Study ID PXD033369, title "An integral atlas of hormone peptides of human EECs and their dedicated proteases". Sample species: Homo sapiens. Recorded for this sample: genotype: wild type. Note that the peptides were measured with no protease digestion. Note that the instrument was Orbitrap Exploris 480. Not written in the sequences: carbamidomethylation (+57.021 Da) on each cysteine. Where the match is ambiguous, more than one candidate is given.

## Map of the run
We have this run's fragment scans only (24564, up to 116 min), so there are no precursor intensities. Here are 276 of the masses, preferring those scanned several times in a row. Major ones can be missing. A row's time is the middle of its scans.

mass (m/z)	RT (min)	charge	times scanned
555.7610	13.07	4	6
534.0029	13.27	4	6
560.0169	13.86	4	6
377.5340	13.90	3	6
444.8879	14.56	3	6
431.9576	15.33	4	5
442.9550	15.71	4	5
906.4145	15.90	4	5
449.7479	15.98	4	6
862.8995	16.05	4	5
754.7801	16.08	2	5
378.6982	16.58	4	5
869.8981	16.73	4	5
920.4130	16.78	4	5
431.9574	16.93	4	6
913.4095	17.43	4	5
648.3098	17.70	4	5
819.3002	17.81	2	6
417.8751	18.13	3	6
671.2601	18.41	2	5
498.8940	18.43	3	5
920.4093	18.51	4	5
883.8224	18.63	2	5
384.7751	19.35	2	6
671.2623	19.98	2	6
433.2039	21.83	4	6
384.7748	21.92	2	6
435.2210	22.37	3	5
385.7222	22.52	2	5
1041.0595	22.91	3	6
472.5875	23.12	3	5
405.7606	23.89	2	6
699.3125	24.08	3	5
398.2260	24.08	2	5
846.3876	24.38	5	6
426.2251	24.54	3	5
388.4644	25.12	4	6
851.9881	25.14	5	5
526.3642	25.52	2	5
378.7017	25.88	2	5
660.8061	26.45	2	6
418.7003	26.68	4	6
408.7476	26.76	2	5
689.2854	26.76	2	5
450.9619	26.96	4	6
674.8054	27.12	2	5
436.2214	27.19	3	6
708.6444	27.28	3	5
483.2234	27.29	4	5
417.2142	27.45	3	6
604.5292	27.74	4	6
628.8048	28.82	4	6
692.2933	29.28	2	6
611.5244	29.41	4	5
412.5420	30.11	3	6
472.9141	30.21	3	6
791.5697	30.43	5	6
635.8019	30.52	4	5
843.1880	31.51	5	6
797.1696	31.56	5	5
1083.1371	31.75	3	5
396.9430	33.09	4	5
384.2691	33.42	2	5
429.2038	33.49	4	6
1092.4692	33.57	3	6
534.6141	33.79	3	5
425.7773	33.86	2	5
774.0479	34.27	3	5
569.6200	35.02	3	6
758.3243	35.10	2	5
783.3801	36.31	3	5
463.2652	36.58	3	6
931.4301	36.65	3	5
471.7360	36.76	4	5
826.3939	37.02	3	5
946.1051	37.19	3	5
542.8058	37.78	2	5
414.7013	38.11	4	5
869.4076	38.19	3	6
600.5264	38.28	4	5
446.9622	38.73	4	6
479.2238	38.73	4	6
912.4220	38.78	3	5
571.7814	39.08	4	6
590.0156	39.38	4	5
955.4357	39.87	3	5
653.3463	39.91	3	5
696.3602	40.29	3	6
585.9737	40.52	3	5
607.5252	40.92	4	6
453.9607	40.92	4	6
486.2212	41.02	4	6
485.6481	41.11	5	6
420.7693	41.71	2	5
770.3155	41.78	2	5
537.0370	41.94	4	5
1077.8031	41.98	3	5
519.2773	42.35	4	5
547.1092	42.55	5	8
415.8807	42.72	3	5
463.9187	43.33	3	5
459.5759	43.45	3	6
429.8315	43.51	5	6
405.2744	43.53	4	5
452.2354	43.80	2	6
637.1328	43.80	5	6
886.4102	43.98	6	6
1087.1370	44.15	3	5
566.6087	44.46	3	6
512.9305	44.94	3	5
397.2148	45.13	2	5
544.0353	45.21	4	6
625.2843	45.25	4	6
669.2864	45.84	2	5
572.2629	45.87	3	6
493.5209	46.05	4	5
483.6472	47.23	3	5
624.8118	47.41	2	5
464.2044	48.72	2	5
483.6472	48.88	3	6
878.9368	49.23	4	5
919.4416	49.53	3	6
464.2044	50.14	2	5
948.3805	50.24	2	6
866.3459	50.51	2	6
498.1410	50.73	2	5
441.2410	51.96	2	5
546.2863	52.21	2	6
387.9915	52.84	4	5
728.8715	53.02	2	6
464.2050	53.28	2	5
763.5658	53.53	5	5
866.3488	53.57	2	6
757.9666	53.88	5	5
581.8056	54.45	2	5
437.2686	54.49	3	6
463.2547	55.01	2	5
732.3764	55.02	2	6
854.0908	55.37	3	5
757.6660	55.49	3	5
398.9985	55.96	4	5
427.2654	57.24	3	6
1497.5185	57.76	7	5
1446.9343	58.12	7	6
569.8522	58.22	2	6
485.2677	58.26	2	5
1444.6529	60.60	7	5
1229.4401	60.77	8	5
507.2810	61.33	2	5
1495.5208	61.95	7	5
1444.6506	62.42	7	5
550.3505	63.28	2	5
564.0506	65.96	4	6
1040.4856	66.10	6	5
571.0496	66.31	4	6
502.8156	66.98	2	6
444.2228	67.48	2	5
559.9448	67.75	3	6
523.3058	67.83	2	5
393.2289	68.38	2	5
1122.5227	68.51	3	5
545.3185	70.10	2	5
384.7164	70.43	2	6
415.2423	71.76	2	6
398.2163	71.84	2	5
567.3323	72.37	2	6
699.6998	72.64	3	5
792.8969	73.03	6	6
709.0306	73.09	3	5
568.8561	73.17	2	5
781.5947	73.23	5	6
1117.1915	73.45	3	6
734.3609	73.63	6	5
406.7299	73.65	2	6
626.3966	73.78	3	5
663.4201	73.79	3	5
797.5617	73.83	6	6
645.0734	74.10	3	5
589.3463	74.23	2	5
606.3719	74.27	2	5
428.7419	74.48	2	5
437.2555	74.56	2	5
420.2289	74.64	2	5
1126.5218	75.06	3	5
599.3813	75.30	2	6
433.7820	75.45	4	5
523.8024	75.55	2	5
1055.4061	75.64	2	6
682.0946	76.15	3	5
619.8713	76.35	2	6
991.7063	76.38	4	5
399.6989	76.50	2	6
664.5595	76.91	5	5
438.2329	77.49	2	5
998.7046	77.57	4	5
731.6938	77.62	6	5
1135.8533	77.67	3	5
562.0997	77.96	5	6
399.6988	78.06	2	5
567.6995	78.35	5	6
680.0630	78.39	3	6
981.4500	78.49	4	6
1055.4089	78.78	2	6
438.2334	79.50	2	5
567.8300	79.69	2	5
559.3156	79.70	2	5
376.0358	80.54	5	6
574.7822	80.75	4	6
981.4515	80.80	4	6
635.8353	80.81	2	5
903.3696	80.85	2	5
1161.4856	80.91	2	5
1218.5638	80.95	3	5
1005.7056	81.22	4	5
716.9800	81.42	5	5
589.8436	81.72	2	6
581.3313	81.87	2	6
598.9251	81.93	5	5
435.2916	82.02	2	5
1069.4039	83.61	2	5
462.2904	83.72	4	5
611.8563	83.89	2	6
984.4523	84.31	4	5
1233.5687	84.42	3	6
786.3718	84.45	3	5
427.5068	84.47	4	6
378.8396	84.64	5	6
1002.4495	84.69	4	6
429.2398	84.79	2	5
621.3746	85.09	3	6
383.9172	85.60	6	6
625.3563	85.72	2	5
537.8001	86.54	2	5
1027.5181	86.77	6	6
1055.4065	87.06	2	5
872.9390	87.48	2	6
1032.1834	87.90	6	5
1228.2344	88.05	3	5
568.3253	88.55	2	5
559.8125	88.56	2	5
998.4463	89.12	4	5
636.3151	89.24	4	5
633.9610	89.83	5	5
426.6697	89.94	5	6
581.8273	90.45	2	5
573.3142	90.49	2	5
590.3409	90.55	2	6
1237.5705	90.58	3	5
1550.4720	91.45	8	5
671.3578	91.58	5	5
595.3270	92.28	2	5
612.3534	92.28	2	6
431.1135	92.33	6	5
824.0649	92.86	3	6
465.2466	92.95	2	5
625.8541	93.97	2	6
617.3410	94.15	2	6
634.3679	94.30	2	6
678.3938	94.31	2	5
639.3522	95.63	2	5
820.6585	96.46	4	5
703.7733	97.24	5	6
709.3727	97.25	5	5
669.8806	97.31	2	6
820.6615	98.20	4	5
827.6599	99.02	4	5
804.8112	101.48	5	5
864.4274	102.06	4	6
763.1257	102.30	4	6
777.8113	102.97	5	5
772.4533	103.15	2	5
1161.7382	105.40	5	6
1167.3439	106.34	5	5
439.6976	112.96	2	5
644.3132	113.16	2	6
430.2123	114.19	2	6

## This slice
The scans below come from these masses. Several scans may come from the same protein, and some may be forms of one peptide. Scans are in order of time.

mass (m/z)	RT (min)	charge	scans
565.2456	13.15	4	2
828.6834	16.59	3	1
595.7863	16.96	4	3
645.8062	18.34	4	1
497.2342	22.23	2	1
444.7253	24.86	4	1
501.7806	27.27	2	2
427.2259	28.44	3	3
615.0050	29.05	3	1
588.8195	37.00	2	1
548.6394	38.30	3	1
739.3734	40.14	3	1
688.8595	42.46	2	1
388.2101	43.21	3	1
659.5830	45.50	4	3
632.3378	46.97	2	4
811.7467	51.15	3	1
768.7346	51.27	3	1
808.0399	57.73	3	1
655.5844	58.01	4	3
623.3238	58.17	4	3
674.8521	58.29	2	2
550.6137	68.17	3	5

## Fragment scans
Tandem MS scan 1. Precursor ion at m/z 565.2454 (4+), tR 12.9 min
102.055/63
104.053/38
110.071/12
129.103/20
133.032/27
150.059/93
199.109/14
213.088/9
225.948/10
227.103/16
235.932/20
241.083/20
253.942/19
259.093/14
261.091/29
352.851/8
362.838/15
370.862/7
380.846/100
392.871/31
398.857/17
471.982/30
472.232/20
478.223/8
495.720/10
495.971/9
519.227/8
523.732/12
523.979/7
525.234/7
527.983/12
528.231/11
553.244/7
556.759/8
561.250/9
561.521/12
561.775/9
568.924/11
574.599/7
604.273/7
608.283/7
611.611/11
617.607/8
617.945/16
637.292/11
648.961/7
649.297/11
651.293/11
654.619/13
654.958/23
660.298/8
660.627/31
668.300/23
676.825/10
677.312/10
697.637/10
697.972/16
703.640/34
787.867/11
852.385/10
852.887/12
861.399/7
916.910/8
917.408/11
Likeliest peptide: PEGKGEQEHSQQKEEEEEM
Confidence in the match: 0.90
Source protein: Chromogranin-A (CHGA, P10645)
Annotation:
  150.059 y1
  227.103 b2
  604.273 b11²⁺
  668.300 b12²⁺
  861.399 b15²⁺
  574.599 b15³⁺
  617.607 b16³⁺
  660.627 b17³⁺
  703.640 b18³⁺
  261.091 y2-H2O
  787.867 b14-H2O²⁺
  852.385 b15-H2O²⁺
  852.887 b15-NH3²⁺
  916.910 b16-H2O²⁺
  917.408 b16-NH3²⁺
  199.109 a2
  102.055 immonium E
  104.053 immonium M
  110.071 immonium H
  617.945 b16³⁺+i

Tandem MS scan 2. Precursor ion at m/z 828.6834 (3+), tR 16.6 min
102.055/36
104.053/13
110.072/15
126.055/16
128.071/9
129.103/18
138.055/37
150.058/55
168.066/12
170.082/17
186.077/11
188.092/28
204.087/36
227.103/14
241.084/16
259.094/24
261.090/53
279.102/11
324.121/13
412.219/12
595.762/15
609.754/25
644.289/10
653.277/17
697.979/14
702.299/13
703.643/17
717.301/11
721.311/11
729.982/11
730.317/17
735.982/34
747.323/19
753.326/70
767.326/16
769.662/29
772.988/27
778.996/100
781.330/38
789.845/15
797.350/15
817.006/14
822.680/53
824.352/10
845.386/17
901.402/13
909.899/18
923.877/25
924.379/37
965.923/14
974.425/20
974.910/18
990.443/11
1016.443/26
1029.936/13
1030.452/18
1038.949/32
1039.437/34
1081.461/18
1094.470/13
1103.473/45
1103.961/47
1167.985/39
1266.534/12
Compared with scan 1, this peptide measures about 226.08 Da heavier. Recurring here: that scan's y1. Moved by the same mass, divided by the ion's charge: scan 1's b11²⁺ to 717.301 (b13²⁺ here), b12²⁺ to 781.330 (b14²⁺ here), b15²⁺ to 974.425 (b17²⁺ here).
Likeliest peptide: (-17.03)-QDPEGKGEQEHSQQKEEEEEM
Confidence in the match: 0.99
Source protein: Chromogranin-A (CHGA, P10645)
Annotation:
  150.058 y1
  279.102 y2
  1266.534 y10
  702.299 y11²⁺
  923.877 y15²⁺
  1016.443 y17²⁺
  753.326 y19³⁺
  324.121 b3
  824.352 b8
  1081.461 b10
  609.754 b11²⁺
  653.277 b12²⁺
  717.301 b13²⁺
  781.330 b14²⁺
  845.386 b15²⁺
  909.899 b16²⁺
  974.425 b17²⁺
  1038.949 b18²⁺
  1103.473 b19²⁺
  1167.985 b20²⁺
  261.090 y2-H2O
  901.402 b16-NH3²⁺
  965.923 b17-NH3²⁺
  1029.936 b18-H2O²⁺
  1030.452 b18-NH3²⁺
  1094.470 b19-H2O²⁺
  822.680 prec-H2O³⁺
  227.103 int PE
  241.084 int EE-H2O
  259.094 int EE
  412.219 int PEGK
  102.055 immonium E
  104.053 immonium M
  110.072 immonium H
  924.379 y15²⁺+i

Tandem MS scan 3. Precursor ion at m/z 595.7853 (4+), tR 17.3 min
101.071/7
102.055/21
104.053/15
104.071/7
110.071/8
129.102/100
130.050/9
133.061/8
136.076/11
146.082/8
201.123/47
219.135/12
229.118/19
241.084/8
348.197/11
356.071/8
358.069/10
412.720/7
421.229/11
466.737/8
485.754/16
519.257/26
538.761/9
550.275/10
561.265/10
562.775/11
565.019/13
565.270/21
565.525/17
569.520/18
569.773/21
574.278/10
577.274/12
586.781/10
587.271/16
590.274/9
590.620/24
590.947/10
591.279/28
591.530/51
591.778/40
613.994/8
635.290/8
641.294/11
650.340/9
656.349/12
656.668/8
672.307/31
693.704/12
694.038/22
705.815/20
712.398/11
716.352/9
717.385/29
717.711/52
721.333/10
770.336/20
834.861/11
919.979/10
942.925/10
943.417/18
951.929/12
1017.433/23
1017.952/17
Likeliest peptide: KRLEGQEEEEDNRDSSMKLS
Confidence in the match: 0.90
Source protein: Chromogranin-A (CHGA, P10645)
Annotation:
  219.135 y2
  519.257 y9²⁺
  641.294 y11²⁺
  705.815 y12²⁺
  770.336 y13²⁺
  834.861 y14²⁺
  421.229 b7²⁺
  485.754 b8²⁺
  550.275 b9²⁺
  672.307 b11²⁺
  951.929 b16²⁺
  721.333 b18³⁺
  201.123 y2-H2O
  348.197 b6-NH3²⁺
  412.720 b7-NH3²⁺
  942.925 b16-H2O²⁺
  943.417 b16-NH3²⁺
  591.279 prec-H2O⁴⁺
  591.530 prec-NH3⁴⁺
  101.071 immonium Q
  102.055 immonium E
  104.053 immonium M
  591.778 prec-NH3⁴⁺+i

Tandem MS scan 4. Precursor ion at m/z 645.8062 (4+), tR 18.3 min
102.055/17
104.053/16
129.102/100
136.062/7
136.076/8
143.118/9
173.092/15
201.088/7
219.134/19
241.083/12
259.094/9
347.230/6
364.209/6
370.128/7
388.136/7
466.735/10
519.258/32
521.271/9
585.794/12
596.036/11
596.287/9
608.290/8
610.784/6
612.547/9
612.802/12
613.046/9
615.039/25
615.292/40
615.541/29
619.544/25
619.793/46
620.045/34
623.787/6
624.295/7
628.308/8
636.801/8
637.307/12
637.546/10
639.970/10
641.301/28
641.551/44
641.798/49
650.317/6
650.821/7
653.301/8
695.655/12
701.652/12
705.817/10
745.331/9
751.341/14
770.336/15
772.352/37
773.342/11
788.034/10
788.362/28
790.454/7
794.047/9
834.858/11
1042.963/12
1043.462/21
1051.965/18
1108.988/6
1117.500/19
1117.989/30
Relative to scan 3, the neutral mass is about 200.08 Da heavier. Shared peaks include scan 3's y2, y9²⁺, y11²⁺, y12²⁺, y13²⁺ and y14²⁺. Moved by the same mass, divided by the ion's charge: that scan's b7²⁺ to 521.271 (b9²⁺ here), b8²⁺ to 585.794 (b10²⁺ here), b9²⁺ to 650.317 (b11²⁺ here), b11²⁺ to 772.352 (b13²⁺ here), b16²⁺ to 1051.965 (b18²⁺ here).
Likeliest peptide: AEKRLEGQEEEEDNRDSSMKLS
Confidence in the match: 0.99
Source protein: Chromogranin-A (CHGA, P10645)
Annotation:
  219.134 y2
  347.230 y3
  519.258 y9²⁺
  641.301 y11²⁺
  705.817 y12²⁺
  770.336 y13²⁺
  834.858 y14²⁺
  751.341 y19³⁺
  794.047 y20³⁺
  201.088 b2
  364.209 b6²⁺
  521.271 b9²⁺
  585.794 b10²⁺
  650.317 b11²⁺
  772.352 b13²⁺
  1051.965 b18²⁺
  701.652 b18³⁺
  1117.500 b19²⁺
  745.331 b19³⁺
  788.034 b20³⁺
  1117.989 y19-NH3²⁺
  641.798 b11-NH3²⁺
  1042.963 b18-H2O²⁺
  1043.462 b18-NH3²⁺
  1108.988 b19-NH3²⁺
  173.092 a2
  641.551 prec-NH3⁴⁺
  241.083 int EE-H2O
  259.094 int EE
  370.128 int EEE-H2O
  388.136 int EEE
  102.055 immonium E
  104.053 immonium M
  650.821 b11²⁺+i

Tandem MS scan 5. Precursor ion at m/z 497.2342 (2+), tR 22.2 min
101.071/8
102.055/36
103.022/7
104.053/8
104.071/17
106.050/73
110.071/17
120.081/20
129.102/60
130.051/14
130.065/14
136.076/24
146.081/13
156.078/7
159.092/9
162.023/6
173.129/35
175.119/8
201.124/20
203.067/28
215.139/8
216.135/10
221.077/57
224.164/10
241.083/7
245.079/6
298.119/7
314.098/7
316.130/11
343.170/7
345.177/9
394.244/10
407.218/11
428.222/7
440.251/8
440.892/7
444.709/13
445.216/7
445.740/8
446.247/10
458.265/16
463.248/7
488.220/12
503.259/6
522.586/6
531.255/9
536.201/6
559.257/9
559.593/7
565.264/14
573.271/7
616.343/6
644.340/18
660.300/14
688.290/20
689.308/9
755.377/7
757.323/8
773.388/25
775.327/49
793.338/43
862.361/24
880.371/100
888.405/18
Likeliest peptide: LSKEWEDS
Confidence in the match: 0.95
Source protein: Chromogranin-A (CHGA, P10645)
Annotation:
  106.050 y1
  221.077 y2
  536.201 y4
  793.338 y6
  880.371 y7
  201.124 b2
  458.265 b4
  644.340 b5
  773.388 b6
  888.405 b7
  444.709 b7²⁺
  203.067 y2-H2O
  775.327 y6-H2O
  862.361 y7-H2O
  440.251 b4-H2O
  755.377 b6-H2O
  173.129 a2
  616.343 a5
  488.220 prec-H2O²⁺
  216.135 int SK
  245.079 int ED
  298.119 int EW-H2O
  316.130 int EW
  345.177 int SKE
  531.255 int SKEW
  573.271 int KEWE
  102.055 immonium E
  159.092 immonium W

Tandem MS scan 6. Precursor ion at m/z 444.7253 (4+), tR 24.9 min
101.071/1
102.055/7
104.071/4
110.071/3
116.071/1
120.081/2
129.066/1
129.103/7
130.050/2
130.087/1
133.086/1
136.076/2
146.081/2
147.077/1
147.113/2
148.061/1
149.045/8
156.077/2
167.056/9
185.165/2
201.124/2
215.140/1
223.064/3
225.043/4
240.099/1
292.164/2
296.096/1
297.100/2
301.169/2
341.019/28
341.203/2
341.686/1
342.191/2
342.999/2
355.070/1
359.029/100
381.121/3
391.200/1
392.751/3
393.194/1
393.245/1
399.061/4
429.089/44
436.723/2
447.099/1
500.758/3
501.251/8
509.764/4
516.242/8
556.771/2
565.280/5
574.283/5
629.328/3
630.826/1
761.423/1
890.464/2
Likeliest peptide: GGKSGELEQEEERLSK
Confidence in the match: 0.90
Source protein: Chromogranin-A (CHGA, P10645)
Annotation:
  147.113 y1
  761.423 y6
  890.464 y7
  509.764 y8²⁺
  574.283 y9²⁺
  630.826 y10²⁺
  516.242 b6
  629.328 b7
  129.103 y1-H2O
  130.087 y1-NH3
  436.723 y7-H2O²⁺
  500.758 y8-H2O²⁺
  501.251 y8-NH3²⁺
  565.280 y9-H2O²⁺
  101.071 immonium Q
  102.055 immonium E

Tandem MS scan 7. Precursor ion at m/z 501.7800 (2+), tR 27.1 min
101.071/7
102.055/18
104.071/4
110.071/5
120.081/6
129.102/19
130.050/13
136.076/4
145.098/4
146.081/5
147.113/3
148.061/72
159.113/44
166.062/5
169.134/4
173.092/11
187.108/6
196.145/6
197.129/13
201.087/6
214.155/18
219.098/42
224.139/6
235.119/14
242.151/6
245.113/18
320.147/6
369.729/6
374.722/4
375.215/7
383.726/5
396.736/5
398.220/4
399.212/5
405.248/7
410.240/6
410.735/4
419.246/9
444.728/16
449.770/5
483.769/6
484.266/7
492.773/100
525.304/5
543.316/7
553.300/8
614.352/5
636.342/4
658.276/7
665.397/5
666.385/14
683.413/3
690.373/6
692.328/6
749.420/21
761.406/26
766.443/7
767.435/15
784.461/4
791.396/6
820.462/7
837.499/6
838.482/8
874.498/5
Likeliest peptide: QLAKELTAE
Confidence in the match: 0.99
Source protein: Chromogranin-A (CHGA, P10645)
Annotation:
  148.061 y1
  219.098 y2
  320.147 y3
  690.373 y6
  761.406 y7
  874.498 y8
  242.151 b2
  683.413 b6
  784.461 b7
  130.050 y1-H2O
  201.087 y2-H2O
  224.139 b2-H2O
  553.300 b5-NH3
  665.397 b6-H2O
  666.385 b6-NH3
  766.443 b7-H2O
  767.435 b7-NH3
  383.726 b7-H2O²⁺
  837.499 b8-H2O
  838.482 b8-NH3
  419.246 b8-H2O²⁺
  101.071 a1
  214.155 a2
  492.773 prec-H2O²⁺
  145.098 int TA-CO
  173.092 int TA
  102.055 immonium E

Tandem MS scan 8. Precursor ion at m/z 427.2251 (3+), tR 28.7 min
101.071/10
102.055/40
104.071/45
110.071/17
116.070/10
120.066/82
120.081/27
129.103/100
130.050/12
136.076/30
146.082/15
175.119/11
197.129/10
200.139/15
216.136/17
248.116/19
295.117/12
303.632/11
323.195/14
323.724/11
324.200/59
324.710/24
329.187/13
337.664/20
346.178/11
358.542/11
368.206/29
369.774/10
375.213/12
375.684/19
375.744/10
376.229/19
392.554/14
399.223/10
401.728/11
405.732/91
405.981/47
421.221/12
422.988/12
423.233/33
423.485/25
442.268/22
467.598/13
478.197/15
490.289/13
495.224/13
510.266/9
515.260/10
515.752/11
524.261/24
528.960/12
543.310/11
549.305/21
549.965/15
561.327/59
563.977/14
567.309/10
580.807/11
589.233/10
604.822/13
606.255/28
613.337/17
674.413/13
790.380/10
Likeliest peptide: SKM(+15.99)DQLAKELT
Confidence in the match: 0.99
Source protein: Chromogranin-A (CHGA, P10645)
Annotation:
  120.066 y1
  490.289 y4
  561.327 y5
  674.413 y6
  216.136 b2
  478.197 b4
  606.255 b5
  303.632 b5²⁺
  790.380 b7
  524.261 b9²⁺
  580.807 b10²⁺
  102.055 y1-H2O
  543.310 y5-H2O
  589.233 b5-NH3
  295.117 b5-NH3²⁺
  515.260 b9-H2O²⁺
  515.752 b9-NH3²⁺
  421.221 prec-H2O³⁺
  442.268 int LAKE
  101.071 immonium Q

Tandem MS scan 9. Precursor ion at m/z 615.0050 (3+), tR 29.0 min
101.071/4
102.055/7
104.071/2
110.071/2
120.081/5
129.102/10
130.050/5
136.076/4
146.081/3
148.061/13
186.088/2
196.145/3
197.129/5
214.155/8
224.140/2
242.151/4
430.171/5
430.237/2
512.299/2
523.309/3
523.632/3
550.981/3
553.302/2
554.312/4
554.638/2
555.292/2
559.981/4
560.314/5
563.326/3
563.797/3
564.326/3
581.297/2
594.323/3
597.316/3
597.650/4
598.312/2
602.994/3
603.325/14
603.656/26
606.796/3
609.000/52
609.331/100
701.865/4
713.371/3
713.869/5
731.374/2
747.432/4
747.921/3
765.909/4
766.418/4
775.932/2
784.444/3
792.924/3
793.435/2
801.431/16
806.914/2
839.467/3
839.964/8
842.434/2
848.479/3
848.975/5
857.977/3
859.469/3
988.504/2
Against scan 7, this peptide measures about 840.45 Da heavier. The peaks in common include scan 7's b2, b7 and y1.
Likeliest peptide: QLAKELTAEKRLEGQE
Confidence in the match: 0.99
Source protein: Chromogranin-A (CHGA, P10645)
Annotation:
  148.061 y1
  731.374 y6
  859.469 y7
  430.237 y7²⁺
  988.504 y8
  701.865 y12²⁺
  765.909 y13²⁺
  801.431 y14²⁺
  857.977 y15²⁺
  242.151 b2
  784.444 b7
  848.479 b15²⁺
  130.050 y1-H2O
  713.371 y6-H2O
  842.434 y7-NH3
  792.924 y14-NH3²⁺
  848.975 y15-H2O²⁺
  224.140 b2-H2O
  553.302 b5-NH3
  747.432 b13-NH3²⁺
  775.932 b14-NH3²⁺
  839.467 b15-H2O²⁺
  839.964 b15-NH3²⁺
  101.071 a1
  214.155 a2
  609.000 prec-H2O³⁺
  609.331 prec-NH3³⁺
  186.088 int GQ
  102.055 immonium E

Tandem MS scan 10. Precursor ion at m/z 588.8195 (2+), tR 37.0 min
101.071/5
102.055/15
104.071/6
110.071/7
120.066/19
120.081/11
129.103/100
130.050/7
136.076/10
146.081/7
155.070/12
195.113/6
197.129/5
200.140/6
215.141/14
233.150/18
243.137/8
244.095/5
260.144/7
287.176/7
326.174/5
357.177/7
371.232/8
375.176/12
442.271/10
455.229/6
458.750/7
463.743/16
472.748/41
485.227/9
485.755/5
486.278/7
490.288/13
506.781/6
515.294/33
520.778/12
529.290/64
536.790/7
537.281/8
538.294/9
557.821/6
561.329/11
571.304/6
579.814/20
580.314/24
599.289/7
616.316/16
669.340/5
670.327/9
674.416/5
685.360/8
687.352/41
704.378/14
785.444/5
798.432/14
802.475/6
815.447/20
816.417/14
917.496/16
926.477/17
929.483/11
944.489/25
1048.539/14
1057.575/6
Compared with scan 8, this peptide measures about 103.03 Da lighter. Recurring here: that scan's y1, y4, y5 and y6. Moved by the same mass, divided by the ion's charge: scan 8's b7 to 687.352 (b6 here), b9²⁺ to 472.748 (b8²⁺ here), b10²⁺ to 529.290 (b9²⁺ here).
Likeliest peptide: KMDQLAKELT
Confidence in the match: 0.99
Source protein: Chromogranin-A (CHGA, P10645)
Annotation:
  120.066 y1
  233.150 y2
  490.288 y4
  561.329 y5
  674.416 y6
  802.475 y7
  917.496 y8
  1048.539 y9
  260.144 b2
  616.316 b5
  687.352 b6
  815.447 b7
  944.489 b8
  472.748 b8²⁺
  1057.575 b9
  529.290 b9²⁺
  102.055 y1-H2O
  215.141 y2-H2O
  785.444 y7-NH3
  599.289 b5-NH3
  669.340 b6-H2O
  670.327 b6-NH3
  926.477 b8-H2O
  463.743 b8-H2O²⁺
  520.778 b9-NH3²⁺
  579.814 prec-H2O²⁺
  200.140 int AK
  244.095 int DQ
  357.177 int DQL
  371.232 int KEL
  442.271 int LAKE
  101.071 immonium Q
  580.314 prec-H2O²⁺+i

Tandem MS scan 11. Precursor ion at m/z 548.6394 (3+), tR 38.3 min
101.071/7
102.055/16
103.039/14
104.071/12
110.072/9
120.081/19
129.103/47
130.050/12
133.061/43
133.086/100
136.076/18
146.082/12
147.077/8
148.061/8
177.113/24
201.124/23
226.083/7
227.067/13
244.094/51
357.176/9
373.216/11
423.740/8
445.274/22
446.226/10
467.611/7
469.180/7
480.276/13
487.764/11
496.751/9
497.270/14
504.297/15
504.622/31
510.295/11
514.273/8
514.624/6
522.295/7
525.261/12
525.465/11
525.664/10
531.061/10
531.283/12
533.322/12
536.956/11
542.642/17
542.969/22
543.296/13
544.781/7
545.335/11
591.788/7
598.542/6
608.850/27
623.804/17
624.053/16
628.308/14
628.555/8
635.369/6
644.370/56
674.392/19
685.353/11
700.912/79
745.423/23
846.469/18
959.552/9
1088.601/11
Likeliest peptide: DQLAKELTAEKRLE
Confidence in the match: 0.99
Source protein: Chromogranin-A (CHGA, P10645)
Annotation:
  148.061 y1
  545.335 y4
  674.392 y5
  745.423 y6
  373.216 y6²⁺
  846.469 y7
  423.740 y7²⁺
  959.552 y8
  480.276 y8²⁺
  1088.601 y9
  608.850 y10²⁺
  644.370 y11²⁺
  700.912 y12²⁺
  467.611 y12³⁺
  510.295 y13³⁺
  244.094 b2
  357.176 b3
  685.353 b6
  130.050 y1-H2O
  635.369 y11-H2O²⁺
  226.083 b2-H2O
  227.067 b2-NH3
  542.642 prec-H2O³⁺
  542.969 prec-NH3³⁺
  101.071 immonium Q
  102.055 immonium E

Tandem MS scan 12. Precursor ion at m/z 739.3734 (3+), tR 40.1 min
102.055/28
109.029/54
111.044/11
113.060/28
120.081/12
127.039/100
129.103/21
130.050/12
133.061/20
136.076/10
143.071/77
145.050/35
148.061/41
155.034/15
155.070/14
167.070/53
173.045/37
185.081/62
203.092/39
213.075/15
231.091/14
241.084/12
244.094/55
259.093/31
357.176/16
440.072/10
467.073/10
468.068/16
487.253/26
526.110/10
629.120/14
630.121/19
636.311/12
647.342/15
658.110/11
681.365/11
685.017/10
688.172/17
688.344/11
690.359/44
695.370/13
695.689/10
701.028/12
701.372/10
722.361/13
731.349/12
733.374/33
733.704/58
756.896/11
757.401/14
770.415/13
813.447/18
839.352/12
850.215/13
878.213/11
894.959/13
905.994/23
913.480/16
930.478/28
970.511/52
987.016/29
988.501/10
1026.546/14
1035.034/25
Relative to scan 11, this peptide measures about 572.20 Da heavier. The peaks in common include scan 11's b2, b3 and y1. Shifted by that mass, divided by the ion's charge: that scan's y10²⁺ to 894.959 (y15²⁺ here), y11²⁺ to 930.478 (y16²⁺ here), y12²⁺ to 987.016 (y17²⁺ here), y13³⁺ to 701.028 (y18³⁺ here).
Likeliest peptide: DQLAKELTAEKRLEGQEEE
Confidence in the match: 0.90
Source protein: Chromogranin-A (CHGA, P10645)
Annotation:
  148.061 y1
  894.959 y15²⁺
  930.478 y16²⁺
  987.016 y17²⁺
  701.028 y18³⁺
  244.094 b2
  357.176 b3
  970.511 b9
  813.447 b14²⁺
  905.994 b16²⁺
  1035.034 b18²⁺
  130.050 y1-H2O
  259.093 y2-H2O
  733.374 prec-H2O³⁺
  733.704 prec-NH3³⁺
  102.055 immonium E

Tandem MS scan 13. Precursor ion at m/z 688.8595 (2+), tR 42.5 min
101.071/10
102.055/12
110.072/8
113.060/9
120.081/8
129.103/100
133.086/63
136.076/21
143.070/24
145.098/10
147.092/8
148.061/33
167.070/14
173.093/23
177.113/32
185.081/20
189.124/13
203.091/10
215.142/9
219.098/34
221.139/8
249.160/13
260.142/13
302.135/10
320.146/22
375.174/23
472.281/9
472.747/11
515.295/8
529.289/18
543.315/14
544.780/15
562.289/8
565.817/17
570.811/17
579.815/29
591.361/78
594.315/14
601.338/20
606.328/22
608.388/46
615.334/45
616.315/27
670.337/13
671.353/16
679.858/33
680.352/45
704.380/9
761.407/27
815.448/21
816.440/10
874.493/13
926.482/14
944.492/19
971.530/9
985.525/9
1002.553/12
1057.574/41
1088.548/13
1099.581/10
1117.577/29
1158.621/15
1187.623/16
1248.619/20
Compared with scan 10, this peptide measures about 200.08 Da heavier. Shared peaks include that scan's b2, b5, b7, b8, b8²⁺, b9 and b9²⁺. Shifted by that mass: that scan's y1 to 320.146 (y3 here), y5 to 761.407 (y7 here), y6 to 874.493 (y8 here), y7 to 1002.553 (y9 here), y8 to 1117.577 (y10 here).
Likeliest peptide: KMDQLAKELTAE
Confidence in the match: 0.99
Source protein: Chromogranin-A (CHGA, P10645)
Annotation:
  148.061 y1
  219.098 y2
  320.146 y3
  761.407 y7
  874.493 y8
  1002.553 y9
  1117.577 y10
  1248.619 y11
  260.142 b2
  375.174 b3
  616.315 b5
  815.448 b7
  944.492 b8
  472.747 b8²⁺
  1057.574 b9
  529.289 b9²⁺
  1158.621 b10
  579.815 b10²⁺
  615.334 b11²⁺
  302.135 y3-H2O
  985.525 y9-NH3
  926.482 b8-H2O
  570.811 b10-H2O²⁺
  606.328 b11-H2O²⁺
  679.858 prec-H2O²⁺
  680.352 prec-NH3²⁺
  145.098 int TA-CO
  173.093 int TA
  472.281 int KELT
  101.071 immonium Q
  102.055 immonium E

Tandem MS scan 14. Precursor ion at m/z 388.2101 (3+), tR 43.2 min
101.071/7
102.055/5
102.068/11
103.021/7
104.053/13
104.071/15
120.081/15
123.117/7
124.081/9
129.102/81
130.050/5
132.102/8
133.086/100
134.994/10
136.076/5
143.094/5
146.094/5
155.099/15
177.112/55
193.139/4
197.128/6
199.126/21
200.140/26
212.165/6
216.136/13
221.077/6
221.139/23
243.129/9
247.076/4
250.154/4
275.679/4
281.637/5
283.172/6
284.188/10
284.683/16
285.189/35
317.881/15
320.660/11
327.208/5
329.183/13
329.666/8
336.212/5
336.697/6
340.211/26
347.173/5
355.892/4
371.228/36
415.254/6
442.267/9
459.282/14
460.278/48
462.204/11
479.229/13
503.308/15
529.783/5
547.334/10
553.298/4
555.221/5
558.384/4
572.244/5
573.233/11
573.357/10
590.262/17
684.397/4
Likeliest peptide: SKMDQLAKEL
Confidence in the match: 0.99
Source protein: Chromogranin-A (CHGA, P10645)
Annotation:
  132.102 y1
  460.278 y4
  573.357 y5
  216.136 b2
  347.173 b3
  462.204 b4
  590.262 b5
  371.228 y3-H2O
  442.267 y4-H2O
  684.397 y6-NH3
  529.783 y9-NH3²⁺
  572.244 b5-H2O
  573.233 b5-NH3
  329.183 int AKE
  101.071 immonium Q
  102.055 immonium E
  104.053 immonium M

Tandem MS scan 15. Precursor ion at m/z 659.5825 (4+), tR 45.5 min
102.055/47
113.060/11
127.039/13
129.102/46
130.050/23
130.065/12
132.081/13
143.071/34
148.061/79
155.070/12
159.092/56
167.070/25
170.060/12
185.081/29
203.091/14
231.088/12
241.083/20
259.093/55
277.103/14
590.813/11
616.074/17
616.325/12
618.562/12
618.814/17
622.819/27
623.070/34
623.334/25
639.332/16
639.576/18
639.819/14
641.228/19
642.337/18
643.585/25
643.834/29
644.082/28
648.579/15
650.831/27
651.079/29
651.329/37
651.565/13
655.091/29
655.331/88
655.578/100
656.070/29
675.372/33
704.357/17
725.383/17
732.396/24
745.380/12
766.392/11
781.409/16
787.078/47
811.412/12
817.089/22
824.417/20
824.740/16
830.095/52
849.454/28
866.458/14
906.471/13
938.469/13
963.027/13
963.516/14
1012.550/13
Likeliest peptide: WSKM(+15.99)DQLAKELTAEKRLEGQEE
Confidence in the match: 0.90
Source protein: Chromogranin-A (CHGA, P10645)
Annotation:
  148.061 y1
  277.103 y2
  766.392 y13²⁺
  745.380 y19³⁺
  817.089 y21³⁺
  824.417 b14²⁺
  725.383 b18³⁺
  787.078 b20³⁺
  830.095 b21³⁺
  130.050 y1-H2O
  259.093 y2-H2O
  643.585 prec-CH4SO⁴⁺
  655.091 prec-H2O⁴⁺
  655.331 prec-NH3⁴⁺
  102.055 immonium E
  159.092 immonium W
  643.834 prec-CH4SO⁴⁺+i
  644.082 prec-CH4SO⁴⁺+2i
  655.578 prec-NH3⁴⁺+i

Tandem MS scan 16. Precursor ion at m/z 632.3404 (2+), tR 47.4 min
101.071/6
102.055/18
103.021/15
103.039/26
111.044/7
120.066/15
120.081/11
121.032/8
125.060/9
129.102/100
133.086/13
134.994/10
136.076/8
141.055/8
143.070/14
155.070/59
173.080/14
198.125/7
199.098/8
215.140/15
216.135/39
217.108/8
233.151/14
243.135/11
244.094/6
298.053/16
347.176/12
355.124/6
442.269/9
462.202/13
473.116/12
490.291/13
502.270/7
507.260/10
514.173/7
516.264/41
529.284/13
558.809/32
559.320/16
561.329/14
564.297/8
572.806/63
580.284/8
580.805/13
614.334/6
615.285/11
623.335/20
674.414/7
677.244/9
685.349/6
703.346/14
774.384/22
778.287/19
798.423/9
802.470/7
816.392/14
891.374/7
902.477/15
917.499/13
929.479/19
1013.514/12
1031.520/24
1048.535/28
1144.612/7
Relative to scan 8, the neutral mass is about 15.99 Da lighter. Shared peaks include scan 8's b2, y1, y4, y5 and y6. Shifted by that mass, divided by the ion's charge: scan 8's b4 to 462.202, b7 to 774.384, b9²⁺ to 516.264, b10²⁺ to 572.806.
Likeliest peptide: SKMDQLAKELT
Confidence in the match: 0.99
Source protein: Chromogranin-A (CHGA, P10645)
Annotation:
  120.066 y1
  233.151 y2
  490.291 y4
  561.329 y5
  674.414 y6
  802.470 y7
  917.499 y8
  1048.535 y9
  216.135 b2
  347.176 b3
  462.202 b4
  703.346 b6
  774.384 b7
  902.477 b8
  1031.520 b9
  516.264 b9²⁺
  1144.612 b10
  572.806 b10²⁺
  102.055 y1-H2O
  215.140 y2-H2O
  198.125 b2-H2O
  1013.514 b9-H2O
  507.260 b9-H2O²⁺
  564.297 b10-NH3²⁺
  623.335 prec-H2O²⁺
  243.135 int EL
  244.094 int DQ
  442.269 int LAKE
  101.071 immonium Q

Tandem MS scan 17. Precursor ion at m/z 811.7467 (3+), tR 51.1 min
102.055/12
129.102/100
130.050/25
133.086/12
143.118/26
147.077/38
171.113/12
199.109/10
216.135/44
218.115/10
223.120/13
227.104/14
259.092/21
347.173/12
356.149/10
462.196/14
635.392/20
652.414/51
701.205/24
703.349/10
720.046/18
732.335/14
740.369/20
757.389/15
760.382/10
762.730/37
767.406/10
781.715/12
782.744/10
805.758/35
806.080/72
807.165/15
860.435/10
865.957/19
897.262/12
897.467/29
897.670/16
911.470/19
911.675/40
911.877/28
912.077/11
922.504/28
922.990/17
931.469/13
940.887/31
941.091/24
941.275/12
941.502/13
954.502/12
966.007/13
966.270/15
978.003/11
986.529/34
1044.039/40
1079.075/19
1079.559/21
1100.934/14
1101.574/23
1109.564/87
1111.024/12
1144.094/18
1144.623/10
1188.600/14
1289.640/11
Against scan 16, the neutral mass is about 1169.55 Da heavier. Shared peaks include that scan's b2, b3, b4, b6 and b10. Shifted by that mass: that scan's y1 to 1289.640 (y11 here).
Likeliest peptide: SKMDQLAKELTAEKRLEGQEE
Confidence in the match: 0.90
Source protein: Chromogranin-A (CHGA, P10645)
Annotation:
  1188.600 y10
  1289.640 y11
  865.957 y15²⁺
  922.504 y16²⁺
  1044.039 y18²⁺
  1109.564 y19²⁺
  782.744 y20³⁺
  216.135 b2
  347.173 b3
  462.196 b4
  703.349 b6
  1144.623 b10
  986.529 b17²⁺
  1079.075 b19²⁺
  130.050 y1-H2O
  259.092 y2-H2O
  757.389 y13-H2O²⁺
  199.109 b2-NH3
  978.003 b17-NH3²⁺
  805.758 prec-H2O³⁺
  806.080 prec-NH3³⁺
  102.055 immonium E

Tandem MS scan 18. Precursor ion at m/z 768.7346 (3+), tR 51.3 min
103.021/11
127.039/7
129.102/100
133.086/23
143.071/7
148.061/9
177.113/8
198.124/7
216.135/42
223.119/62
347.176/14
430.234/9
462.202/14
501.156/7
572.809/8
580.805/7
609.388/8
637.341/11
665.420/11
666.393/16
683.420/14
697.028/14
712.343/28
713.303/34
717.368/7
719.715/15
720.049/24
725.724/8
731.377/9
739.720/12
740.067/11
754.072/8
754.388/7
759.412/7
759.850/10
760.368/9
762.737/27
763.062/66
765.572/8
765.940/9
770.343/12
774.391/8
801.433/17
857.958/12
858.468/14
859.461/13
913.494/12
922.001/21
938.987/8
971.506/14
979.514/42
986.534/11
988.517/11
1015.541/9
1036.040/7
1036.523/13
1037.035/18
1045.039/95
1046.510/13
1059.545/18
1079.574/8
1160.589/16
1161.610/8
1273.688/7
Relative to scan 17, the neutral mass is about 129.04 Da lighter. Shared peaks include that scan's b2, b3, b4 and b17²⁺. Moved by the same mass, divided by the ion's charge: that scan's y10 to 1059.545 (y9 here), y11 to 1160.589 (y10 here), y15²⁺ to 801.433 (y14²⁺ here), y18²⁺ to 979.514 (y17²⁺ here), y19²⁺ to 1045.039 (y18²⁺ here).
Likeliest peptide: SKMDQLAKELTAEKRLEGQE
Confidence in the match: 0.99
Source protein: Chromogranin-A (CHGA, P10645)
Annotation:
  148.061 y1
  731.377 y6
  859.461 y7
  430.234 y7²⁺
  988.517 y8
  1059.545 y9
  1160.589 y10
  580.805 y10²⁺
  1273.688 y11
  637.341 y11²⁺
  801.433 y14²⁺
  857.958 y15²⁺
  979.514 y17²⁺
  1045.039 y18²⁺
  697.028 y18³⁺
  739.720 y19³⁺
  216.135 b2
  347.176 b3
  462.202 b4
  774.391 b7
  572.809 b10²⁺
  922.001 b16²⁺
  986.534 b17²⁺
  1036.040 y18-H2O²⁺
  1036.523 y18-NH3²⁺
  198.124 b2-H2O
  913.494 b16-NH3²⁺
  762.737 prec-H2O³⁺
  763.062 prec-NH3³⁺
  858.468 y15²⁺+i

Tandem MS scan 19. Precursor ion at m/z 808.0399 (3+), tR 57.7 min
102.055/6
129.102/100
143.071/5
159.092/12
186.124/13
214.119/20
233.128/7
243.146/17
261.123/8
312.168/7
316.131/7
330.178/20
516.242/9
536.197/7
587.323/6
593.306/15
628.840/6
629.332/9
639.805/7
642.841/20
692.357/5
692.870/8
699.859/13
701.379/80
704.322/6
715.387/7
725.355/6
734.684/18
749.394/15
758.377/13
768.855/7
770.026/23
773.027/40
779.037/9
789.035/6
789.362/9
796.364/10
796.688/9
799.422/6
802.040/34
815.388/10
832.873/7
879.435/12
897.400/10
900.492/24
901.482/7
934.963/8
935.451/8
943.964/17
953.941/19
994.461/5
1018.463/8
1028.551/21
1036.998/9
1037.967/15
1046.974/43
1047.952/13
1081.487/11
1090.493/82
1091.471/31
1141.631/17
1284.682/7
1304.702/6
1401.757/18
Relative to scan 6, this peptide measures about 646.23 Da heavier. Shared peaks include scan 6's b6 and b7. Moved by the same mass, divided by the ion's charge: that scan's y8²⁺ to 832.873 (y13²⁺ here), y9²⁺ to 897.400 (y14²⁺ here), y10²⁺ to 953.941 (y15²⁺ here).
Likeliest peptide: GGKSGELEQEEERLSKEWEDS
Confidence in the match: 0.99
Source protein: Chromogranin-A (CHGA, P10645)
Annotation:
  536.197 y4
  639.805 y10²⁺
  704.322 y11²⁺
  768.855 y12²⁺
  832.873 y13²⁺
  897.400 y14²⁺
  953.941 y15²⁺
  1018.463 y16²⁺
  1046.974 y17²⁺
  1090.493 y18²⁺
  770.026 y19³⁺
  789.035 y20³⁺
  243.146 b3
  330.178 b4
  516.242 b6
  629.332 b7
  758.377 b8
  815.388 b15²⁺
  879.435 b16²⁺
  943.964 b17²⁺
  1036.998 b18²⁺
  1037.967 y17-H2O²⁺
  1081.487 y18-H2O²⁺
  312.168 b4-H2O
  934.963 b17-H2O²⁺
  935.451 b17-NH3²⁺
  802.040 prec-H2O³⁺
  102.055 immonium E
  159.092 immonium W

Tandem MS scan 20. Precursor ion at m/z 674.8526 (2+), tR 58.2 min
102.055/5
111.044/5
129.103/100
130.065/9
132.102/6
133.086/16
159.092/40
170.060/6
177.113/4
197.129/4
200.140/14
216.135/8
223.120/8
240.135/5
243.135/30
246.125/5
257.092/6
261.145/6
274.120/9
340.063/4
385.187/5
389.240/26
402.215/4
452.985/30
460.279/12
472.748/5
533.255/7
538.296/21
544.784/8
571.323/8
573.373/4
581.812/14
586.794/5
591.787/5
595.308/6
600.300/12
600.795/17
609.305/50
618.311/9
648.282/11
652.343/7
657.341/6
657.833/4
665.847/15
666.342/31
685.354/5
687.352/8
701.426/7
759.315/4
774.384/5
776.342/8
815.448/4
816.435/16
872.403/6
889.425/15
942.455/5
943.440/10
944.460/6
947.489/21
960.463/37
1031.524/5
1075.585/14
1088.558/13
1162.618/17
Against scan 14, this peptide measures about 186.08 Da heavier. Shared peaks include that scan's y1 and y4. Shifted by that mass: scan 14's b2 to 402.215 (b3 here), b3 to 533.255 (b4 here), b4 to 648.282 (b5 here), b5 to 776.342 (b6 here).
Likeliest peptide: WSKMDQLAKEL
Confidence in the match: 0.99
Source protein: Chromogranin-A (CHGA, P10645)
Annotation:
  132.102 y1
  261.145 y2
  389.240 y3
  460.279 y4
  701.426 y6
  947.489 y8
  1075.585 y9
  538.296 y9²⁺
  1162.618 y10
  581.812 y10²⁺
  274.120 b2
  402.215 b3
  533.255 b4
  648.282 b5
  776.342 b6
  889.425 b7
  960.463 b8
  1088.558 b9
  544.784 b9²⁺
  609.305 b10²⁺
  243.135 y2-H2O
  385.187 b3-NH3
  759.315 b6-NH3
  872.403 b7-NH3
  942.455 b8-H2O
  943.440 b8-NH3
  600.300 b10-H2O²⁺
  600.795 b10-NH3²⁺
  246.125 a2
  665.847 prec-H2O²⁺
  666.342 prec-NH3²⁺
  200.140 int AK
  216.135 int SK
  102.055 immonium E
  159.092 immonium W

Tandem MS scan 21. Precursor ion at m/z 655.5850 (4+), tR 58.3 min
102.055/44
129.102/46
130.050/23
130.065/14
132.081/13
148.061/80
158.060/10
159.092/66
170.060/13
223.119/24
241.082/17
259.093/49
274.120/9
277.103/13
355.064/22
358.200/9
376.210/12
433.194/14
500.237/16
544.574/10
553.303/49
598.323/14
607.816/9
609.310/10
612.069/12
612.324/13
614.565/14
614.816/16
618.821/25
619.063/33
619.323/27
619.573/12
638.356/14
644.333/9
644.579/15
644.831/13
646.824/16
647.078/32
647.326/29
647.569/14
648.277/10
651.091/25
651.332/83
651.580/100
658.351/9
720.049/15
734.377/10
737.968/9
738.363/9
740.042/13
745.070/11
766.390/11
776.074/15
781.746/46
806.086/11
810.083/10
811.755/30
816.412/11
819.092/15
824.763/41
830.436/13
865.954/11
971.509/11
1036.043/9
Compared with scan 15, this peptide measures about 15.99 Da lighter. Recurring here: that scan's y1, y2 and y13²⁺. Shifted by that mass, divided by the ion's charge: scan 15's b14²⁺ to 816.412, b18³⁺ to 720.049, b20³⁺ to 781.746, b21³⁺ to 824.763, y19³⁺ to 740.042.
Likeliest peptide: WSKMDQLAKELTAEKRLEGQEE
Confidence in the match: 0.99
Source protein: Chromogranin-A (CHGA, P10645)
Annotation:
  148.061 y1
  277.103 y2
  766.390 y13²⁺
  830.436 y14²⁺
  865.954 y15²⁺
  740.042 y19³⁺
  811.755 y21³⁺
  274.120 b2
  648.277 b5
  609.310 b10²⁺
  816.412 b14²⁺
  720.049 b18³⁺
  781.746 b20³⁺
  824.763 b21³⁺
  130.050 y1-H2O
  259.093 y2-H2O
  651.091 prec-H2O⁴⁺
  651.332 prec-NH3⁴⁺
  102.055 immonium E
  159.092 immonium W
  651.580 prec-NH3⁴⁺+i

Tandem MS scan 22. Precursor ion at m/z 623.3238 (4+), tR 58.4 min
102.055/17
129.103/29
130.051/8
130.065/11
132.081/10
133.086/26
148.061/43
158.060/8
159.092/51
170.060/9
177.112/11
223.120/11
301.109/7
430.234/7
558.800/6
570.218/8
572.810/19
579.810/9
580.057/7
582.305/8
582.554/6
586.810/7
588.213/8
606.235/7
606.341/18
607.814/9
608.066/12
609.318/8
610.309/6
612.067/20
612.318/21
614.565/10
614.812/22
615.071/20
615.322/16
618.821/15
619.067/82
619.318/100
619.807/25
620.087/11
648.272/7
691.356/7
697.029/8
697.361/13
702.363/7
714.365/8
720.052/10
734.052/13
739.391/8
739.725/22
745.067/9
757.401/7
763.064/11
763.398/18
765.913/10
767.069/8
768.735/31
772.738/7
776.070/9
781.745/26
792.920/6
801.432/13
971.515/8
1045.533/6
Relative to scan 21, the neutral mass is about 129.04 Da lighter. Shared peaks include that scan's b18³⁺, b20³⁺ and y1. Shifted by that mass, divided by the ion's charge: that scan's y14²⁺ to 765.913 (y13²⁺ here), y15²⁺ to 801.432 (y14²⁺ here), y19³⁺ to 697.029 (y18³⁺ here), y21³⁺ to 768.735 (y20³⁺ here).
Likeliest peptide: WSKMDQLAKELTAEKRLEGQE
Confidence in the match: 0.90
Source protein: Chromogranin-A (CHGA, P10645)
Annotation:
  148.061 y1
  430.234 y7²⁺
  765.913 y13²⁺
  801.432 y14²⁺
  697.029 y18³⁺
  739.725 y19³⁺
  768.735 y20³⁺
  720.052 b18³⁺
  781.745 b20³⁺
  130.051 y1-H2O
  757.401 y13-NH3²⁺
  792.920 y14-NH3²⁺
  618.821 prec-H2O⁴⁺
  619.067 prec-NH3⁴⁺
  102.055 immonium E
  159.092 immonium W
  619.318 prec-NH3⁴⁺+i
  697.361 y18³⁺+i

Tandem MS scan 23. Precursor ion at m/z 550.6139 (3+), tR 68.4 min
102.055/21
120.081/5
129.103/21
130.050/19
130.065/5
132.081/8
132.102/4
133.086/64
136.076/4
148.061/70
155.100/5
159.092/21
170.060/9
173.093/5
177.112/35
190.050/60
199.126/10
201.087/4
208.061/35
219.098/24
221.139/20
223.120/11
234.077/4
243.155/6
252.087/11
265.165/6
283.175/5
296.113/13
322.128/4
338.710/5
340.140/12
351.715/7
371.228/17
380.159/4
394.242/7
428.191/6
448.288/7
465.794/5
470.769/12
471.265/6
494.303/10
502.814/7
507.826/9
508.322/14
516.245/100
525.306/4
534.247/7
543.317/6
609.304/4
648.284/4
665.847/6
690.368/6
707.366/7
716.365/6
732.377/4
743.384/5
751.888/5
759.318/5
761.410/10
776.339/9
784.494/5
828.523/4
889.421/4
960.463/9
Compared with scan 13, the neutral mass is about 273.12 Da heavier. Recurring here: that scan's y1, y2 and y7. Moved by the same mass, divided by the ion's charge: scan 13's b3 to 648.284 (b5 here), b5 to 889.421 (b7 here), b8²⁺ to 609.304 (b10²⁺ here), b9²⁺ to 665.847 (b11²⁺ here), b10²⁺ to 716.365 (b12²⁺ here).
Likeliest peptide: WSKMDQLAKELTAE
Confidence in the match: 0.99
Source protein: Chromogranin-A (CHGA, P10645)
Annotation:
  148.061 y1
  219.098 y2
  690.368 y6
  761.410 y7
  732.377 y13²⁺
  648.284 b5
  776.339 b6
  889.421 b7
  960.463 b8
  609.304 b10²⁺
  665.847 b11²⁺
  716.365 b12²⁺
  751.888 b13²⁺
  130.050 y1-H2O
  201.087 y2-H2O
  759.318 b6-NH3
  380.159 b6-NH3²⁺
  707.366 b12-H2O²⁺
  371.228 int KEL
  102.055 immonium E
  159.092 immonium W

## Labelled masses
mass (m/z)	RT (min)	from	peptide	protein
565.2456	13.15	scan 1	PEGKGEQEHSQQKEEEEEM	CHGA
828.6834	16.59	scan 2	(-17.03)-QDPEGKGEQEHSQQKEEEEEM	CHGA
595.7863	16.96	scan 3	KRLEGQEEEEDNRDSSMKLS	CHGA
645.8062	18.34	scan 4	AEKRLEGQEEEEDNRDSSMKLS	CHGA
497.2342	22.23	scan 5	LSKEWEDS	CHGA
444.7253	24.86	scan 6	GGKSGELEQEEERLSK	CHGA
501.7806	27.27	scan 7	QLAKELTAE	CHGA
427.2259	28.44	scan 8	SKM(+15.99)DQLAKELT	CHGA
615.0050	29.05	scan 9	QLAKELTAEKRLEGQE	CHGA
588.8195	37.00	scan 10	KMDQLAKELT	CHGA
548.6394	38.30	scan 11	DQLAKELTAEKRLE	CHGA
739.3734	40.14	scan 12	DQLAKELTAEKRLEGQEEE	CHGA
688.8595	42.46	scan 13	KMDQLAKELTAE	CHGA
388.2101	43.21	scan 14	SKMDQLAKEL	CHGA
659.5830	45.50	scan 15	WSKM(+15.99)DQLAKELTAEKRLEGQEE	CHGA
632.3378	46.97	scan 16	SKMDQLAKELT	CHGA
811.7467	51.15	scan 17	SKMDQLAKELTAEKRLEGQEE	CHGA
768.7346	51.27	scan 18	SKMDQLAKELTAEKRLEGQE	CHGA
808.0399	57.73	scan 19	GGKSGELEQEEERLSKEWEDS	CHGA
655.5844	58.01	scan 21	WSKMDQLAKELTAEKRLEGQEE	CHGA
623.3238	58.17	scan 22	WSKMDQLAKELTAEKRLEGQE	CHGA
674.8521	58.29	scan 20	WSKMDQLAKEL	CHGA
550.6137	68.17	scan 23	WSKMDQLAKELTAE	CHGA

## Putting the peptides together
- Scans 1, 2, 3, 4, 5, 6, 7, 8, 9, 10, 11, 12, 13, 14, 15, 16, 17, 18, 19, 20, 21, 22 and 23: 21 peptides of Chromogranin-A (CHGA, P10645). These scans cover residues 289-309, 319-339 and 342-375 of its 457 residues.